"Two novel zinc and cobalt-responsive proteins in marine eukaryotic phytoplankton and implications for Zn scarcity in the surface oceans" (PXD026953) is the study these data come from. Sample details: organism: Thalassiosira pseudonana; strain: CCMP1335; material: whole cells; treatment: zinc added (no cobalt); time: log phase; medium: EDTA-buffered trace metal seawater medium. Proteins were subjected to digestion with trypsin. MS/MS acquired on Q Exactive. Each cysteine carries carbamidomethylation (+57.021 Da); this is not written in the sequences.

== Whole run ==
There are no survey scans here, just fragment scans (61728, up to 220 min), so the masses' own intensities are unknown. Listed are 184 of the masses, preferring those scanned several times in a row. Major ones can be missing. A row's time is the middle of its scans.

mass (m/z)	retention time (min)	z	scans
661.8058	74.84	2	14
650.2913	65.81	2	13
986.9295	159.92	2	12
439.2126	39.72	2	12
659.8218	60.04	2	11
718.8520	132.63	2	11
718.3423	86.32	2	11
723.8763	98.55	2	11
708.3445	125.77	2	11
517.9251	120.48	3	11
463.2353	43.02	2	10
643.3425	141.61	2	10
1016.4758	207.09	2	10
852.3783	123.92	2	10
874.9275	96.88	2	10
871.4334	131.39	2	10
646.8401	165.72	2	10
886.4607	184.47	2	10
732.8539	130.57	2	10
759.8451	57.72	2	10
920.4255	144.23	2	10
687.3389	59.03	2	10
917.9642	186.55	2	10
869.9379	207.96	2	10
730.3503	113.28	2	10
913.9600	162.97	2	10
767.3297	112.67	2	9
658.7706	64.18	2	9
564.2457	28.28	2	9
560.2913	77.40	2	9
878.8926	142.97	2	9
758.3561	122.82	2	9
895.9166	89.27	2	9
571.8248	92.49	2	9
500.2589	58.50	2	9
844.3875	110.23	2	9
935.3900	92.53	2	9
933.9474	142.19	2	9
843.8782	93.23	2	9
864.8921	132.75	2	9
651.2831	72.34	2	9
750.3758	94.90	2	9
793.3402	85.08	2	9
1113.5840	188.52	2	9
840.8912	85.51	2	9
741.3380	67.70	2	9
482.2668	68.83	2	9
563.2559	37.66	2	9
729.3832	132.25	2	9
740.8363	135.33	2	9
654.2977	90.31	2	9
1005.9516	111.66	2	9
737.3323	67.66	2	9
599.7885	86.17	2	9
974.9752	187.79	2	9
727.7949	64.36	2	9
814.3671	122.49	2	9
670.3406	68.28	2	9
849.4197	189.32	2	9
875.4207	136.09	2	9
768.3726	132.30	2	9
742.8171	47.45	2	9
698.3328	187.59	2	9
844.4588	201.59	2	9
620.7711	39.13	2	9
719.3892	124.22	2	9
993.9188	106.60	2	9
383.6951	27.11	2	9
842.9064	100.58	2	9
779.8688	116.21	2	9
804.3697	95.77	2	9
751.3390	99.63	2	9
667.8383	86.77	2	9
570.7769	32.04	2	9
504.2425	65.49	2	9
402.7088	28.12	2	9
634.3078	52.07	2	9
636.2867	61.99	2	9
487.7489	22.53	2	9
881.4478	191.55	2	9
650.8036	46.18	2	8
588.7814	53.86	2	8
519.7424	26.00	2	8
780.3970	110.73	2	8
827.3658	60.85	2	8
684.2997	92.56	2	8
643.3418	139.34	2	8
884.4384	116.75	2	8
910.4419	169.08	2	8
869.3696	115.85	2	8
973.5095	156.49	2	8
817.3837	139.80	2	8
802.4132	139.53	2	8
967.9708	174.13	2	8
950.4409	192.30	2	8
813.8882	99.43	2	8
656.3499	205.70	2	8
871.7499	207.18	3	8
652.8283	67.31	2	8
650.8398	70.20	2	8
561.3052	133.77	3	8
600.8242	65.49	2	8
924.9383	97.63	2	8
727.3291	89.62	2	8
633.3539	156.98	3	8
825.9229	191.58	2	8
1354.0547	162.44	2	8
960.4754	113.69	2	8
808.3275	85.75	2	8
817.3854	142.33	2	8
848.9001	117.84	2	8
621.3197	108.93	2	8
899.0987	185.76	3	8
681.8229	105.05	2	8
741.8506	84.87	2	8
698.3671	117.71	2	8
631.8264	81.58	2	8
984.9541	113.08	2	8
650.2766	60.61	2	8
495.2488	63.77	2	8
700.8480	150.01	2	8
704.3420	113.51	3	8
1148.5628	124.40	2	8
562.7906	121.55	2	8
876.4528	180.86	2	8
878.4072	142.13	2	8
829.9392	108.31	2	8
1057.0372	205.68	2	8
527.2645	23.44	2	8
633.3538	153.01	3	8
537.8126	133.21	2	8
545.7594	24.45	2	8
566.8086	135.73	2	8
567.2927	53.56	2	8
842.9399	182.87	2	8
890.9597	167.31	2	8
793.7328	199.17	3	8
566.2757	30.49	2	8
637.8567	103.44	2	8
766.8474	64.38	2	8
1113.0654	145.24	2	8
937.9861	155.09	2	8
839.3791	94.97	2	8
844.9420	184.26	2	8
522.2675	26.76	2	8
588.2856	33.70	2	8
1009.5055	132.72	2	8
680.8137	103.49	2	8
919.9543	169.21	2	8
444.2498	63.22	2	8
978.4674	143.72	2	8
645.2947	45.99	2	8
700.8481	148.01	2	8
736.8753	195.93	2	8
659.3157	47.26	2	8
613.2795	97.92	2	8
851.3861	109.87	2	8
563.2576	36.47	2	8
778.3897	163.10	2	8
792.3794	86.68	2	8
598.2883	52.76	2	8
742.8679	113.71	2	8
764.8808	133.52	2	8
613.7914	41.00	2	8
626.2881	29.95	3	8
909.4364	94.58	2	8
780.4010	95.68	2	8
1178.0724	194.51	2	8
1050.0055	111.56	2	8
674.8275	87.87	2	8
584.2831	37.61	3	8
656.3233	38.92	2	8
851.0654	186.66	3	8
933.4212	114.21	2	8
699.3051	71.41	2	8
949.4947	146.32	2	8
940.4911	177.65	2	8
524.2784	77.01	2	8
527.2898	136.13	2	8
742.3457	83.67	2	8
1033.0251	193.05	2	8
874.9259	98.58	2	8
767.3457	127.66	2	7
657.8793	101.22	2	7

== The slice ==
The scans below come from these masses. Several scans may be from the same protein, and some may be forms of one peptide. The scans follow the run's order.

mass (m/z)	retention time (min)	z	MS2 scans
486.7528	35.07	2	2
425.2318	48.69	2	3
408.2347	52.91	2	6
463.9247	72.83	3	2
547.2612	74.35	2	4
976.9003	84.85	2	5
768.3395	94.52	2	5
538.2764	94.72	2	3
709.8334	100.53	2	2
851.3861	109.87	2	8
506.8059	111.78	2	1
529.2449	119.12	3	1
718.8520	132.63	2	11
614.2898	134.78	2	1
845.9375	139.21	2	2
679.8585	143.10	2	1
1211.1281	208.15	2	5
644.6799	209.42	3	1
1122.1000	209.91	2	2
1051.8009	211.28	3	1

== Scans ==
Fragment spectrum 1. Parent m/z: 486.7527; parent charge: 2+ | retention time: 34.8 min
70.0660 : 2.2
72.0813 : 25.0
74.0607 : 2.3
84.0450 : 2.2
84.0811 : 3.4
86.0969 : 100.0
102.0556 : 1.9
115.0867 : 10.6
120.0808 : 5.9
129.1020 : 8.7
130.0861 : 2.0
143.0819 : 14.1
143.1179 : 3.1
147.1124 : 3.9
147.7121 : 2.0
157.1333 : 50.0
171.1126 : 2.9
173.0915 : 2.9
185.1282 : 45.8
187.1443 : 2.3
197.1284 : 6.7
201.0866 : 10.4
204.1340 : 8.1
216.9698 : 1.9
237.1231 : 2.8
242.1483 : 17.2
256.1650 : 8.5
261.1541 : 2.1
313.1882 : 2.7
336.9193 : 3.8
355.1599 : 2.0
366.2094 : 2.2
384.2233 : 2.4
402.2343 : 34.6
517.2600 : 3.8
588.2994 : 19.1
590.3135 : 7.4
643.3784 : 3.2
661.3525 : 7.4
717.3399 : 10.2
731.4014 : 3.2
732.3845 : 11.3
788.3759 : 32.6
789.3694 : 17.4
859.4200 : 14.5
Annotation:
- y1, 147.11
- y2, 204.13
- y4, 402.23
- y5, 517.26
- y6, 588.30
- y7, 717.34
- y8, 788.38
- y9, 859.42
- b2, 185.13
- b3, 256.17
- y1-H2O, 129.10
- y1-NH3, 130.09
- y4-H2O, 384.22
- a2, 157.13
- int. AA-CO, 115.09
- int. AA, 143.08
- int. AE-CO, 173.09
- int. AE, 201.09
- Imm-P, 70.07
- Imm-T, 74.06
- Imm-E-H2O, 84.05
- Imm-K-NH3, 84.08
- Imm-L/I, 86.10
- Imm-E, 102.06
Call: LAAEADPTGK
P(correct): 99%

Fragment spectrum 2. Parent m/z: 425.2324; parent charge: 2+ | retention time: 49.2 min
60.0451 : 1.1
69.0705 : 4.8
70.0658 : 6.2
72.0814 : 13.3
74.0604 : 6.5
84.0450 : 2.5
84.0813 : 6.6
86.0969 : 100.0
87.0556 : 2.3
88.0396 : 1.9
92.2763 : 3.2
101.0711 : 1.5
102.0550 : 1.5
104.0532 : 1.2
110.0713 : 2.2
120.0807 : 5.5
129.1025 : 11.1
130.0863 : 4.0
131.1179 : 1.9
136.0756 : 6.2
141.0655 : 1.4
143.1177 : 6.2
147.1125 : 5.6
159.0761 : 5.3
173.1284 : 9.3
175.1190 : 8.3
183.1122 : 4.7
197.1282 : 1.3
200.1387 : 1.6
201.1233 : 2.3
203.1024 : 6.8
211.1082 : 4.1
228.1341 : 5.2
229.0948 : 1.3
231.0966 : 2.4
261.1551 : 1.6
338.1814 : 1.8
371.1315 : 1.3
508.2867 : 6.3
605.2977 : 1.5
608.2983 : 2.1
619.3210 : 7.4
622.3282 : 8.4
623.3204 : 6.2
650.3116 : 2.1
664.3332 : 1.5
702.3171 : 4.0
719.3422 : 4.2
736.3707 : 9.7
Annotation:
- y1, 175.12
- y2, 338.18
- y4, 508.29
- y5, 622.33
- y6, 736.37
- b2, 228.13
- y5-NH3, 605.30
- y6-NH3, 719.34
- b2-NH3, 211.11
- a2, 200.14
- int. NN, 229.09
- Imm-L/I, 86.10
- Imm-N, 87.06
- Imm-Y, 136.08
Call: INNGLYR
P(correct): 98%

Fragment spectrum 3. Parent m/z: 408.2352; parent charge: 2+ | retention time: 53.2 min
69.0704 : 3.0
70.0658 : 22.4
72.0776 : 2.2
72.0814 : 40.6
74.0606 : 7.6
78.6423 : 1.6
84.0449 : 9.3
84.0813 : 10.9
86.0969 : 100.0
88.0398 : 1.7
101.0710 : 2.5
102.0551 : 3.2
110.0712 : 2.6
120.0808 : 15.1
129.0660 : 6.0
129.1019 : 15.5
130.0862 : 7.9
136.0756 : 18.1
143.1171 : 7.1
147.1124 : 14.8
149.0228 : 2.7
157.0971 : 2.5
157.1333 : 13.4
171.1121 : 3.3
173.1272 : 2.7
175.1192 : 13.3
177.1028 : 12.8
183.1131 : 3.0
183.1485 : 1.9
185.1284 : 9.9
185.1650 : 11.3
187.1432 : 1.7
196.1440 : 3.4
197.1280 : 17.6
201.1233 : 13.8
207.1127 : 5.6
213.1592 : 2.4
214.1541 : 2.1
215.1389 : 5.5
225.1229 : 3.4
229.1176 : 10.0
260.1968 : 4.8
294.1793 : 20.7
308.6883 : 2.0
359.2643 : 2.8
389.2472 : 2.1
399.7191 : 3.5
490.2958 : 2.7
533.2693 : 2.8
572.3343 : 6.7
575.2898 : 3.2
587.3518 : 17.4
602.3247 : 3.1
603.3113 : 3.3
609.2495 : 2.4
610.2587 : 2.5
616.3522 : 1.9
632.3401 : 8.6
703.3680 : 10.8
Annotation: no ion series assigned
Call: not identified

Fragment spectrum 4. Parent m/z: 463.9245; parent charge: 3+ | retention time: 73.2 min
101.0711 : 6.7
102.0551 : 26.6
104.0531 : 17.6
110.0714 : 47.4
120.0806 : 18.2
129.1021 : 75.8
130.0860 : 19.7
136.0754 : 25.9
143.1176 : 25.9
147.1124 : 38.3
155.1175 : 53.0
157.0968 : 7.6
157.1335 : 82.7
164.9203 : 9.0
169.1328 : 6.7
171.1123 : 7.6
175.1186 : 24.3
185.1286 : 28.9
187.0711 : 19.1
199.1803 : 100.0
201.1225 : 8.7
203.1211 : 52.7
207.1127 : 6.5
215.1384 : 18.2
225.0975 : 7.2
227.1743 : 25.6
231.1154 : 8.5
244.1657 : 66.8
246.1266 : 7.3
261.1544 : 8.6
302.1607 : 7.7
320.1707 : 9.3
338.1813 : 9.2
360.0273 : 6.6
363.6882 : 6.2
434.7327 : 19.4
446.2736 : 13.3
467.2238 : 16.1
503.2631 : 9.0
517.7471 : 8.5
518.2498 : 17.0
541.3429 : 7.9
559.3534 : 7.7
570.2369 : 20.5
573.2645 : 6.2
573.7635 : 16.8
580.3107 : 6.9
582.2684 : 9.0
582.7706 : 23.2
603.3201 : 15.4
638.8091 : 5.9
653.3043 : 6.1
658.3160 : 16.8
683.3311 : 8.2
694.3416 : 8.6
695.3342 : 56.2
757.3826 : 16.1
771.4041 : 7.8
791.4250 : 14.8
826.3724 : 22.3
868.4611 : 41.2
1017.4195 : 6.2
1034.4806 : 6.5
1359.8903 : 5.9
Annotation:
- y1, 175.12
- y7, 771.40
- y8, 868.46
- y8++, 434.73
- y9++, 503.26
- y11++, 603.32
- b2, 185.13
- a2, 157.13
- int. LSH-H2O, 320.17
- int. LSH, 338.18
- Imm-H, 110.07
Call: AILSHPPNTINGR
P(correct): 90%

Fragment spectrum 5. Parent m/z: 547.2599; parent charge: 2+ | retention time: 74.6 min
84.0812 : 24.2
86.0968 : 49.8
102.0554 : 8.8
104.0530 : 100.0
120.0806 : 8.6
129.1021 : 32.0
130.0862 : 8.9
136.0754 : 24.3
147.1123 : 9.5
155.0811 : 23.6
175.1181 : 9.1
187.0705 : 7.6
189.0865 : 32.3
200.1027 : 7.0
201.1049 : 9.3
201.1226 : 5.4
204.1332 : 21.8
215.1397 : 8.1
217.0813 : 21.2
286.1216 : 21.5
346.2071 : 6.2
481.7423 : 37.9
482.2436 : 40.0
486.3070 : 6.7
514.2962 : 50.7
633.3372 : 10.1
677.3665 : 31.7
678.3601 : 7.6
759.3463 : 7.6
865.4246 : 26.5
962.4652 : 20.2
Annotation:
- y1, 147.11
- y2, 204.13
- y4, 346.21
- y6, 514.30
- y7, 677.37
- y9, 865.42
- y10, 962.47
- y10++, 481.74
- b3, 286.12
- y1-H2O, 129.10
- y1-NH3, 130.09
- a2, 201.10
- int. PG, 155.08
- int. AAG, 200.10
- Imm-K-NH3, 84.08
- Imm-M, 104.05
- Imm-Y, 136.08
- y10++ iso1, 482.24
Call: MPGMYPAAAGK
P(correct): 99%

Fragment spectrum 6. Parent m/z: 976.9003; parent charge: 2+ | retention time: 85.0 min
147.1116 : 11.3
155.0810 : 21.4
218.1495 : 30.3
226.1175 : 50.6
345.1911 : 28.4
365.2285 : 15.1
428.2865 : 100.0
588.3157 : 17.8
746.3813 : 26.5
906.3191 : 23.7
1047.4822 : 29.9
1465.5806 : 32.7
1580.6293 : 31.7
Annotation:
- y1, 147.11
- y2, 218.15
- y4, 428.29
- y5, 588.32
- y7, 746.38
- y10, 1047.48
- y13, 1465.58
- y14, 1580.63
- b2, 155.08
- b3, 226.12
- b8, 906.32
Call: GPAFDECEGEDASCPIAK
P(correct): 99%

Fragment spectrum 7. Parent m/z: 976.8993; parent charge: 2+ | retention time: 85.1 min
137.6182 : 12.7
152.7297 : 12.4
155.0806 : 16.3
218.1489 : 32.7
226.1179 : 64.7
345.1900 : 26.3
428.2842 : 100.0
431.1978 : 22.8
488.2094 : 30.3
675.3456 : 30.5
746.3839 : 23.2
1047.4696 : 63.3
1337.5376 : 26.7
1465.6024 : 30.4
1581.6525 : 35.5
Same precursor as scan 6 and at about the same time. The peaks in common include that scan's b2, b3, y2, y4, y7, y10 and y13.
Annotation:
- y2, 218.15
- y4, 428.28
- y6, 675.35
- y7, 746.38
- y10, 1047.47
- y13, 1465.60
- b2, 155.08
- b3, 226.12
- b5, 488.21
Call: GPAFDECEGEDASCPIAK
P(correct): 90%

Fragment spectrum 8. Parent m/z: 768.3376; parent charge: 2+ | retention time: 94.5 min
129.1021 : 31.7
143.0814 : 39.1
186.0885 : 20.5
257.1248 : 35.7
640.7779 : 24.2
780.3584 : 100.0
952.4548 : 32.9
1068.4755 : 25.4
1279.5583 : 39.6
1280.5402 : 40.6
Annotation:
- y6, 780.36
- y8, 952.45
- y11, 1279.56
- b2, 143.08
- b3, 257.12
- y1-H2O, 129.10
- int. AN, 186.09
Call: AANPDDTAPFEEMK
P(correct): 90%

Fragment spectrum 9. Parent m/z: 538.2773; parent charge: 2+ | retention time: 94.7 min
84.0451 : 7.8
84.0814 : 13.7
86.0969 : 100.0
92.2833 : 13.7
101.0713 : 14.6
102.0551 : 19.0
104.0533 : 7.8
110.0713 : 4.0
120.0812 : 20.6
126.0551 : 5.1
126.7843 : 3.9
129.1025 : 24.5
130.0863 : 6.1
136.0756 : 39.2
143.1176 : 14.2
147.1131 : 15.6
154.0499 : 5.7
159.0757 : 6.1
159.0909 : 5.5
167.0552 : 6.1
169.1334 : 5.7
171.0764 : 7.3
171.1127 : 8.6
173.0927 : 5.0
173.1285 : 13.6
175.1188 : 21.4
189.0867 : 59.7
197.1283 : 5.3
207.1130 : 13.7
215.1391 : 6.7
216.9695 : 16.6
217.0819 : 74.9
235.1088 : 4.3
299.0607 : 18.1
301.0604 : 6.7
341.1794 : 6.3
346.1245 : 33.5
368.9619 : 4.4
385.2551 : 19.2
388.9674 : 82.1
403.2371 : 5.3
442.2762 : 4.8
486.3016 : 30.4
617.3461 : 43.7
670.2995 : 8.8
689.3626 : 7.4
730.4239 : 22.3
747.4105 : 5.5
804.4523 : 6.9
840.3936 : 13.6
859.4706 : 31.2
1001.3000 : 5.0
Annotation:
- y1, 175.12
- y3, 385.26
- y4, 486.30
- y5, 617.35
- y6, 730.42
- y7, 859.47
- b2, 217.08
- b3, 346.12
- a2, 189.09
- Imm-E-H2O, 84.05
- Imm-L/I, 86.10
- Imm-E, 102.06
- Imm-M, 104.05
Call: SEELMTPLR
P(correct): 90%

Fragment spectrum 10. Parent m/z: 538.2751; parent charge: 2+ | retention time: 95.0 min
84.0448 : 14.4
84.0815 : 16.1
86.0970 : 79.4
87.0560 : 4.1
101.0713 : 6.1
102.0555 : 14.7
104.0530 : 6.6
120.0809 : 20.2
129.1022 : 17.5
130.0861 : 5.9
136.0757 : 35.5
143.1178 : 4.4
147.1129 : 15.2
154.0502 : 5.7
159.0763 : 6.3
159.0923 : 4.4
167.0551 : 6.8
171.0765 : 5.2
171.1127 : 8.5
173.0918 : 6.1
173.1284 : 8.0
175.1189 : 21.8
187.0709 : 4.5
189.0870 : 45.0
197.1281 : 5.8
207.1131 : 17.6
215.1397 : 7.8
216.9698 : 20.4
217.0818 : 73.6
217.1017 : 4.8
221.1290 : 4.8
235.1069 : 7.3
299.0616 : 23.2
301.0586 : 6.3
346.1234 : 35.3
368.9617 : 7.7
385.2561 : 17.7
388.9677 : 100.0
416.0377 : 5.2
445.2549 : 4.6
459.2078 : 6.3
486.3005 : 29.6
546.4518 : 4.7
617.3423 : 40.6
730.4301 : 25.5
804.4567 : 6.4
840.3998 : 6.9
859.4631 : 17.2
The same precursor as scan 9 and at about the same time. The peaks in common include that scan's b2, b3, y1, y3, y4, y5, y6 and y7.
Annotation:
- y1, 175.12
- y3, 385.26
- y4, 486.30
- y5, 617.34
- y6, 730.43
- y7, 859.46
- b2, 217.08
- b3, 346.12
- b4, 459.21
- a2, 189.09
- Imm-E-H2O, 84.04
- Imm-L/I, 86.10
- Imm-E, 102.06
- Imm-M, 104.05
Call: SEELMTPLR
P(correct): 90%

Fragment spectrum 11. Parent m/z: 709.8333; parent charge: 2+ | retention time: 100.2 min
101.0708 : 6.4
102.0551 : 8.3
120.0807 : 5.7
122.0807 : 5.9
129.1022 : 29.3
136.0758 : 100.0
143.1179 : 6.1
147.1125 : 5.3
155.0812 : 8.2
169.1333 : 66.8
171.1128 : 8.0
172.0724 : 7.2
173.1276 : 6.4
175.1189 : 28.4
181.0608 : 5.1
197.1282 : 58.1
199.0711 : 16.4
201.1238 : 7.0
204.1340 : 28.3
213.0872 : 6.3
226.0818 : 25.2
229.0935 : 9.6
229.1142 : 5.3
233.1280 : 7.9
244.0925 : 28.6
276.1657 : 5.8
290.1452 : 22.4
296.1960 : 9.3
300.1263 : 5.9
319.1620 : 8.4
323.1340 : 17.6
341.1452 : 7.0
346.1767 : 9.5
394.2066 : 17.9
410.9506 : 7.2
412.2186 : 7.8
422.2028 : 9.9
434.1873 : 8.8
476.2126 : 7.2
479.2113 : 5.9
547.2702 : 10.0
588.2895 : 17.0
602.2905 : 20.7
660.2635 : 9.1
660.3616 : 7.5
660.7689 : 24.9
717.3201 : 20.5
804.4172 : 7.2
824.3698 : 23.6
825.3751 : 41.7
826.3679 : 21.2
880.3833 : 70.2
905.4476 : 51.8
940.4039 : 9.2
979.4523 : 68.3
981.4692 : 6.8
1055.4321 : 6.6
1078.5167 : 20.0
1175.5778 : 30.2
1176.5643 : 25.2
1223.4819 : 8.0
Annotation:
- y1, 175.12
- y2, 276.17
- y4, 602.29
- y5, 717.32
- y6, 880.38
- y7, 979.45
- y8, 1078.52
- y9, 1175.58
- y9++, 588.29
- b2, 244.09
- b3, 341.15
- b2-H2O, 226.08
- b3-H2O, 323.13
- b4-H2O, 422.20
- a1, 102.06
- int. PV-CO, 169.13
- int. PV, 197.13
- int. PVV, 296.20
- Imm-Y, 136.08
Call: ENPVVYDYYTR
P(correct): 99%

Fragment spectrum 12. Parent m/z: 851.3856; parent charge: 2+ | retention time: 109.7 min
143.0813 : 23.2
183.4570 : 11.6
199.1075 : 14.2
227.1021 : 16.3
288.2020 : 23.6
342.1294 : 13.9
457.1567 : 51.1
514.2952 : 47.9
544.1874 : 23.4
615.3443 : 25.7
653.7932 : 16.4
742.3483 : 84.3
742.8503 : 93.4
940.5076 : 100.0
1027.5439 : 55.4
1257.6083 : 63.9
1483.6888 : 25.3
Annotation:
- y2, 288.20
- y4, 514.30
- y5, 615.34
- y8, 940.51
- y9, 1027.54
- y13, 1483.69
- y13++, 742.35
- int. TP, 199.11
- int. PE, 227.10
- int. PED, 342.13
- int. PEDD, 457.16
- int. PEDDS, 544.19
- y13++ iso1, 742.85
Call: SMPEDDSPDLTPELR
P(correct): 99%

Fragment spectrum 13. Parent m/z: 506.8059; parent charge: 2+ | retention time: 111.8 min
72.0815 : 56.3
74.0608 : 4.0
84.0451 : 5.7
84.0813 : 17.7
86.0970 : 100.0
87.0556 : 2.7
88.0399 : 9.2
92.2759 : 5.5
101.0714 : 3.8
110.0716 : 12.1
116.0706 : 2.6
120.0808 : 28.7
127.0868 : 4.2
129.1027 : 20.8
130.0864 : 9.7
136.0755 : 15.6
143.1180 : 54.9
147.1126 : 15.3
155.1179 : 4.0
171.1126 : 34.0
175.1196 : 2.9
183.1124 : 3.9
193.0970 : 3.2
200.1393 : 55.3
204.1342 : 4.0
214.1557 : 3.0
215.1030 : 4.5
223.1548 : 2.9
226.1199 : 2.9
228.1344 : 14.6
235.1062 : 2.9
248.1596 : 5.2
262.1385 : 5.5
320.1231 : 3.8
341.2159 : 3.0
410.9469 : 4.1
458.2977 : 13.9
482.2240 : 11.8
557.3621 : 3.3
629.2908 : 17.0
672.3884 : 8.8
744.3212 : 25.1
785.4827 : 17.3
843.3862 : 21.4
Annotation:
- y1, 147.11
- y2, 248.16
- y4, 458.30
- y5, 557.36
- y6, 672.39
- y7, 785.48
- b2, 228.13
- b3, 341.22
- y1-H2O, 129.10
- y1-NH3, 130.09
- a1, 87.06
- a2, 200.14
- int. DV, 215.10
- Imm-V, 72.08
- Imm-T, 74.06
- Imm-K-NH3, 84.08
- Imm-L/I, 86.10
- Imm-D, 88.04
Call: NLIDVPITK
P(correct): 99%
Probable co-eluting peptide: GLVDFGYDK, charge 2, m/z 507.25; its peaks: b2 171.11, y2 262.14, y4 482.22, y5 629.29, y6 744.32, y7 843.39

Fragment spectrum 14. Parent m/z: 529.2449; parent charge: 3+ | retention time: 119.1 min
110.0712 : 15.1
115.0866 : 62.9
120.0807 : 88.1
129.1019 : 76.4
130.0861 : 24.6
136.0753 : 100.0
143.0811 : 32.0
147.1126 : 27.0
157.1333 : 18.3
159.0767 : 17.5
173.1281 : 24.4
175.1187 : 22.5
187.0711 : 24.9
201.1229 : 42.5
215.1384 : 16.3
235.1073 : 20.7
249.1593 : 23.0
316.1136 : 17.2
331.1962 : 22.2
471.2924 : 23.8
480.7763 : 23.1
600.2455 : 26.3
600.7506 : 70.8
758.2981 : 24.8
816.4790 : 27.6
Annotation: no ion series assigned
Call: not identified

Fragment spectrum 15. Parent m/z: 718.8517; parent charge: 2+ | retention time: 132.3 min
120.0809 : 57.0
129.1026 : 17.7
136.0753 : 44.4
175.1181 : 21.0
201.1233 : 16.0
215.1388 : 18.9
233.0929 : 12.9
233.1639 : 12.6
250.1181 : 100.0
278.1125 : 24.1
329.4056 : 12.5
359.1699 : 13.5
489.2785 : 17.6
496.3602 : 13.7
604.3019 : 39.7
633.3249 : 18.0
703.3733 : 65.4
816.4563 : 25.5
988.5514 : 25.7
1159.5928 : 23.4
Annotation:
- y1, 175.12
- y4, 489.28
- y5, 604.30
- y6, 703.37
- y7, 816.46
- y10, 1159.59
- b2, 278.11
- a2, 250.12
- Imm-Y, 136.08
Call: NYDDLLVDSNLR
P(correct): 99%

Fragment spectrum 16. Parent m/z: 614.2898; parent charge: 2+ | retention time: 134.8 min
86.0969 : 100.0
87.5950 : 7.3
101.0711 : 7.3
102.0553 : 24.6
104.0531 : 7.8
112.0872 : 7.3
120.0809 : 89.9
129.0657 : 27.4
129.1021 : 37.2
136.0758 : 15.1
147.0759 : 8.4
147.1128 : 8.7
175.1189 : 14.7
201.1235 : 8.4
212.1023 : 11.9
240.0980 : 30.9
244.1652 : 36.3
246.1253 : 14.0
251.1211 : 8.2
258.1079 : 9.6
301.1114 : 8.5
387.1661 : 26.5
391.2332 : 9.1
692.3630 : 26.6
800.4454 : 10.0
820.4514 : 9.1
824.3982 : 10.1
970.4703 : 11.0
Annotation:
- y1, 147.11
- y2, 244.17
- y3, 391.23
- y6, 692.36
- y8, 970.47
- b2, 258.11
- y1-H2O, 129.10
- b2-H2O, 240.10
- b3-H2O, 387.17
- a1, 102.06
- Imm-Q, 101.07
- Imm-M, 104.05
- Imm-F, 120.08
Call: EQFMSVDFPK
P(correct): 99%

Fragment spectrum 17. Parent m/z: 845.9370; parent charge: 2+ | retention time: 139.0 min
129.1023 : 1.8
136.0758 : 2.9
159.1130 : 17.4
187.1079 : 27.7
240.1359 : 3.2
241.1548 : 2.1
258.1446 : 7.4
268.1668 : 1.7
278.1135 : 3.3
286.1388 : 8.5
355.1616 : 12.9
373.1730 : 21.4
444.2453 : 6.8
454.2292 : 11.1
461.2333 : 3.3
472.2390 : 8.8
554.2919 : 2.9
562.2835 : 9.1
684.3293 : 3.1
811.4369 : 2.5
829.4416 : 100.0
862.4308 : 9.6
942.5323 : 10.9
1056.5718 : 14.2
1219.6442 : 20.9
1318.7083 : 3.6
Annotation:
- y4, 461.23
- y5, 562.28
- y8, 829.44
- y9, 942.53
- y10, 1056.57
- y11, 1219.64
- y12, 1318.71
- b2, 187.11
- b3, 258.14
- b4, 373.17
- b5, 472.24
- b8, 862.43
- y1-H2O, 129.10
- y8-H2O, 811.44
- b3-H2O, 240.14
- b4-H2O, 355.16
- b5-H2O, 454.23
- a2, 159.11
- a5, 444.25
- int. IPG, 268.17
- int. YN, 278.11
- int. VAD, 286.14
- int. PGLTNA, 554.29
- Imm-Y, 136.08
Call: SVADVYNIPGLTNAEK
P(correct): 99%

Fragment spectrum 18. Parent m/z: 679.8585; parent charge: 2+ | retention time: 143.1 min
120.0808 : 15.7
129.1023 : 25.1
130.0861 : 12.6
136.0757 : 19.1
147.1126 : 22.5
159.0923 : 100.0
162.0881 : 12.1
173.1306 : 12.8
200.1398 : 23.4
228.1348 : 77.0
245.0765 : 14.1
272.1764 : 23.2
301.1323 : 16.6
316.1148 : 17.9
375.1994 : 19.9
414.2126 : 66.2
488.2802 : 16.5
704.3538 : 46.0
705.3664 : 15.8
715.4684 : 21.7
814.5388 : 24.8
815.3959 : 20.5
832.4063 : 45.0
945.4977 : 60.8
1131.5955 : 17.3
Annotation:
- y1, 147.11
- y3, 375.20
- y4, 488.28
- y6, 704.35
- y7, 832.41
- y8, 945.50
- y9, 1131.60
- b2, 228.13
- b3, 414.21
- y1-H2O, 129.10
- y1-NH3, 130.09
- y7-NH3, 815.40
- a2, 200.14
- Imm-W, 159.09
Call: LNWLQSELNNK
P(correct): 99%

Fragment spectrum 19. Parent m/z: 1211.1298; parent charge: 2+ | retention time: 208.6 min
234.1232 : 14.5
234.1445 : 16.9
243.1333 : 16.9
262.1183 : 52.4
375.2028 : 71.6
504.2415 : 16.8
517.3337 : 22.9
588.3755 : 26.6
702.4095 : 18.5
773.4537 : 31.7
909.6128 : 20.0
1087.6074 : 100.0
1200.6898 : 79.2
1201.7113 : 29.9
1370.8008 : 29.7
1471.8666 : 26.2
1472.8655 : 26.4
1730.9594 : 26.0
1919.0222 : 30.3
Annotation:
- y2, 234.14
- y5, 517.33
- y6, 588.38
- y7, 702.41
- y8, 773.45
- y11, 1087.61
- y12, 1200.69
- y14, 1370.80
- y15, 1471.87
- b2, 262.12
- b3, 375.20
- b4, 504.24
- a2, 234.12
- int. LE, 243.13
- y15 iso1, 1472.87
Call: NFLESTEETGLLSQVANAGLLSK
P(correct): 99%

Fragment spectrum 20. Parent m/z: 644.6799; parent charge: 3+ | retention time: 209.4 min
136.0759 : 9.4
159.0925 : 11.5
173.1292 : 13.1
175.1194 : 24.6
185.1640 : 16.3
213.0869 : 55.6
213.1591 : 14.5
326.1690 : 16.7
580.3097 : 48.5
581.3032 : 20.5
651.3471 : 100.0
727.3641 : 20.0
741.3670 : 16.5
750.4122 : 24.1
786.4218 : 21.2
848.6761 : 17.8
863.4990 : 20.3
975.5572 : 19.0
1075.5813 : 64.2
Annotation:
- y1, 175.12
- y4, 580.31
- y5, 651.35
- y6, 750.41
- y7, 863.50
- y9, 1075.58
- b2, 213.16
- b8, 786.42
- a2, 185.16
- int. PD, 213.09
- int. PDL, 326.17
- Imm-Y, 136.08
Call: VISNMGALAPDLVAYLER
P(correct): 90%

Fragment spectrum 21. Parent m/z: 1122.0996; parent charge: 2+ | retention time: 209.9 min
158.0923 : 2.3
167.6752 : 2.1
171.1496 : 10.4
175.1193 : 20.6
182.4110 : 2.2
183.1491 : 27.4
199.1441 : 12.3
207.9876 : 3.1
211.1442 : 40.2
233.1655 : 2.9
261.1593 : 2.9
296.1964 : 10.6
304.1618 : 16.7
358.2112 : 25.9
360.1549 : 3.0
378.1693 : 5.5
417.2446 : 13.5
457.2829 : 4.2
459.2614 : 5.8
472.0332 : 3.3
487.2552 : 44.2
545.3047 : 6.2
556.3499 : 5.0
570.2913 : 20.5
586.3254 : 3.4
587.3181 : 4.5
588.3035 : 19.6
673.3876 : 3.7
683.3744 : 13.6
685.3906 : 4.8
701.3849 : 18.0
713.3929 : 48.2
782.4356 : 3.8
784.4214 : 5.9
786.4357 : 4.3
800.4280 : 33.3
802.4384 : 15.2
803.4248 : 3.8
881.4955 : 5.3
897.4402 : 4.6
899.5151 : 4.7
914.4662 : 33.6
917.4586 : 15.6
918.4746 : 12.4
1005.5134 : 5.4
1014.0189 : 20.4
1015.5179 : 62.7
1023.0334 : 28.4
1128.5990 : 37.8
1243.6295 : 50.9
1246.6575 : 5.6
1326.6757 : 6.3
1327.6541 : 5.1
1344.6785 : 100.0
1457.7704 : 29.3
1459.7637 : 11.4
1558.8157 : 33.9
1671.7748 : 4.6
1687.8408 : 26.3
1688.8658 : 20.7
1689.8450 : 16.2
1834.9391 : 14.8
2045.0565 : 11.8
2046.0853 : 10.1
Annotation:
- y1, 175.12
- y2, 304.16
- y3, 417.24
- y4, 545.30
- y6, 713.39
- y7, 800.43
- y8, 914.47
- y9, 1015.52
- y10, 1128.60
- y11, 1243.63
- y12, 1344.68
- y13, 1457.77
- y14, 1558.82
- y15, 1687.84
- y16, 1834.94
- y18, 2045.06
- y18++, 1023.03
- b2, 199.14
- b3, 296.20
- b5, 556.35
- b6, 685.39
- b7, 786.44
- b8, 899.52
- y1-NH3, 158.09
- y8-NH3, 897.44
- y12-H2O, 1326.68
- y12-NH3, 1327.65
- y18-H2O++, 1014.02
- a2, 171.15
- int. PL-CO, 183.15
- int. PL, 211.14
- int. LF-CO, 233.17
- int. LF, 261.16
- int. PLF, 358.21
- int. FET-H2O, 360.15
- int. FET, 378.17
- int. VPLF, 457.28
- int. PLFE, 487.26
- int. PLFET, 588.30
- int. PLFETL, 701.38
Call: VVPLFETLTDLTNSPAQLER
P(correct): 99%

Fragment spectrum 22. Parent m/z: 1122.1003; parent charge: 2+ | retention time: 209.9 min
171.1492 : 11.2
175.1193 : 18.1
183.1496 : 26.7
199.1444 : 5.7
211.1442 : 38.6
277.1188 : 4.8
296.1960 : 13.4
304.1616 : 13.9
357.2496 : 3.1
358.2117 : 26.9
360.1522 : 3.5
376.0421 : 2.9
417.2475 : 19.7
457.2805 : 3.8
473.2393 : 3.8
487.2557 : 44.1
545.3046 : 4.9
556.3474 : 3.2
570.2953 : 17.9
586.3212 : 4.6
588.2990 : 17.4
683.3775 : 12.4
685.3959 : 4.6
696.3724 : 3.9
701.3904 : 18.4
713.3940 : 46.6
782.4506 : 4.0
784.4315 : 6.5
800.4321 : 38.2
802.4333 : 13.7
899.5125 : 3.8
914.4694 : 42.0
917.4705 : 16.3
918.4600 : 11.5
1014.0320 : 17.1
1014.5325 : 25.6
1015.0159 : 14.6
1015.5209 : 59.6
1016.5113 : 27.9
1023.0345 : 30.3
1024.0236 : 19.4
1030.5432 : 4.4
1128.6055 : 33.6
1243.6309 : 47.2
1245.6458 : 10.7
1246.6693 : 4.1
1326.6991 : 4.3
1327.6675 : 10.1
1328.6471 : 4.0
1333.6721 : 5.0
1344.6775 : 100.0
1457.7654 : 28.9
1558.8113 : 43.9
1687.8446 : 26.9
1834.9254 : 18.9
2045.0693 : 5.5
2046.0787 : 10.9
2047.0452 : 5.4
The same precursor as scan 21 and at about the same time. Shared peaks include scan 21's y11, y12, y13, y14, y15, y16, y18 and y18++.
Annotation:
- y1, 175.12
- y2, 304.16
- y3, 417.25
- y4, 545.30
- y6, 713.39
- y7, 800.43
- y8, 914.47
- y9, 1015.52
- y10, 1128.61
- y11, 1243.63
- y12, 1344.68
- y13, 1457.77
- y14, 1558.81
- y15, 1687.84
- y16, 1834.93
- y18, 2045.07
- y18++, 1023.03
- b2, 199.14
- b3, 296.20
- b5, 556.35
- b6, 685.40
- y6-NH3, 696.37
- y12-NH3, 1327.67
- y18-H2O++, 1014.03
- y18-NH3++, 1014.53
- a2, 171.15
- int. PL-CO, 183.15
- int. PL, 211.14
- int. FE, 277.12
- int. PLF, 358.21
- int. VPLF, 457.28
- int. PLFE, 487.26
- int. PLFETL, 701.39
- y18 iso1, 2046.08
Call: VVPLFETLTDLTNSPAQLER
P(correct): 99%

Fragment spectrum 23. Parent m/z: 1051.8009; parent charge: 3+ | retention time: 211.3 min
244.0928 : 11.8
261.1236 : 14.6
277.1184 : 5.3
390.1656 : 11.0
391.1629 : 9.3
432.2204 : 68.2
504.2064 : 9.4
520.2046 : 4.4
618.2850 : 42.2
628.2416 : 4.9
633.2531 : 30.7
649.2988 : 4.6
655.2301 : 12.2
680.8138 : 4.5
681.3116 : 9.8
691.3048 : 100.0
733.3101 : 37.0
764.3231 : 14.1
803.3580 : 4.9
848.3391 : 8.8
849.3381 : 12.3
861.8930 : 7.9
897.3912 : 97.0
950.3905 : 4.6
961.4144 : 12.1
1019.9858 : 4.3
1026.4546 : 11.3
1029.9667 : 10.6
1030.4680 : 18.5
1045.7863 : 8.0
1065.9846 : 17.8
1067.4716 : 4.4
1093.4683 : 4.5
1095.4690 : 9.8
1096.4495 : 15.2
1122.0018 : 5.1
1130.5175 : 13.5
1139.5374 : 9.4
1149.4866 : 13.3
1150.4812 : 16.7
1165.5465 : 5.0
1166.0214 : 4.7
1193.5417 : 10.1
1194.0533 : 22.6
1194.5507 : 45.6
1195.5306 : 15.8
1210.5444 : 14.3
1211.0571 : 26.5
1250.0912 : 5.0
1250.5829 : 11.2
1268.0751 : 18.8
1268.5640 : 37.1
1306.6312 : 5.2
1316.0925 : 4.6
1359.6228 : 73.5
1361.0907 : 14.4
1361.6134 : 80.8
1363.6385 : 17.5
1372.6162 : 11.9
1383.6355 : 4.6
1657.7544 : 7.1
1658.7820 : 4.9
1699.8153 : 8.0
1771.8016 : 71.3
Annotation: no ion series assigned
Call: no confident match

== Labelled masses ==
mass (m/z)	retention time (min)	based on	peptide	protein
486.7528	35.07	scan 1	LAAEADPTGK	Glutathione s-transferase (B8LCI6)
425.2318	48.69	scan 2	INNGLYR	Photosystem II 12 kDa extrinsic protein (B8BVI4)
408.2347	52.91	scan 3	no label	-
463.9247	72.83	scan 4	AILSHPPNTINGR	PEPC1
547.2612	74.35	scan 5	MPGMYPAAAGK	Photosystem II 12 kDa extrinsic protein (B8BVI4)
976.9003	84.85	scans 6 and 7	GPAFDECEGEDASCPIAK	Uncharacterized protein (B5YN85)
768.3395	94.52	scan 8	AANPDDTAPFEEMK	PEPC1
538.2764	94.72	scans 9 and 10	SEELMTPLR	PEPC1
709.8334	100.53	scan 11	ENPVVYDYYTR	PEPC1
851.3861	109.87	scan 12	SMPEDDSPDLTPELR	PEPC1
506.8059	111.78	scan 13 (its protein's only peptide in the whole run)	NLIDVPITK	rps5 (rests on one peptide)
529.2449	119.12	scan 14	no label	-
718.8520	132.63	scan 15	NYDDLLVDSNLR	PEPC1
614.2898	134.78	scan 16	EQFMSVDFPK	Glutathione s-transferase (B8LCI6)
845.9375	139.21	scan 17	SVADVYNIPGLTNAEK	Photosystem II 12 kDa extrinsic protein (B8BVI4)
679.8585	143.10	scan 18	LNWLQSELNNK	PEPC1
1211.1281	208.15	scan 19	NFLESTEETGLLSQVANAGLLSK	Uncharacterized protein (B8LBT9)
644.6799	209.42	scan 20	VISNMGALAPDLVAYLER	Uncharacterized protein (B8CAF5)
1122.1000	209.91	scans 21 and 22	VVPLFETLTDLTNSPAQLER	PEPC1
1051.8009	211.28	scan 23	no label	-

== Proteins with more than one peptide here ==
- Scans 1 and 16: 2 peptides of Glutathione s-transferase (THAPSDRAFT_269866, B8LCI6, Thalassiosira pseudonana). These scans cover residues 84-93 and 154-163 of its 238 residues.
- Scans 2, 5 and 17: 3 peptides of Photosystem II 12 kDa extrinsic protein (THAPSDRAFT_2848, B8BVI4, Thalassiosira pseudonana). These scans cover residues 84-94, 103-118 and 142-148 of its 148 residues.
- Scans 4, 8, 9, 10, 11, 12, 15, 18, 21 and 22: 8 peptides of phosphoenolpyruvate carboxylase (PEPC1, W8VKT0, Thalassiosira pseudonana). These scans cover residues 13-23, 32-45, 372-380, 450-460, 534-553, 629-641, 814-825 and 886-900 of its 925 residues.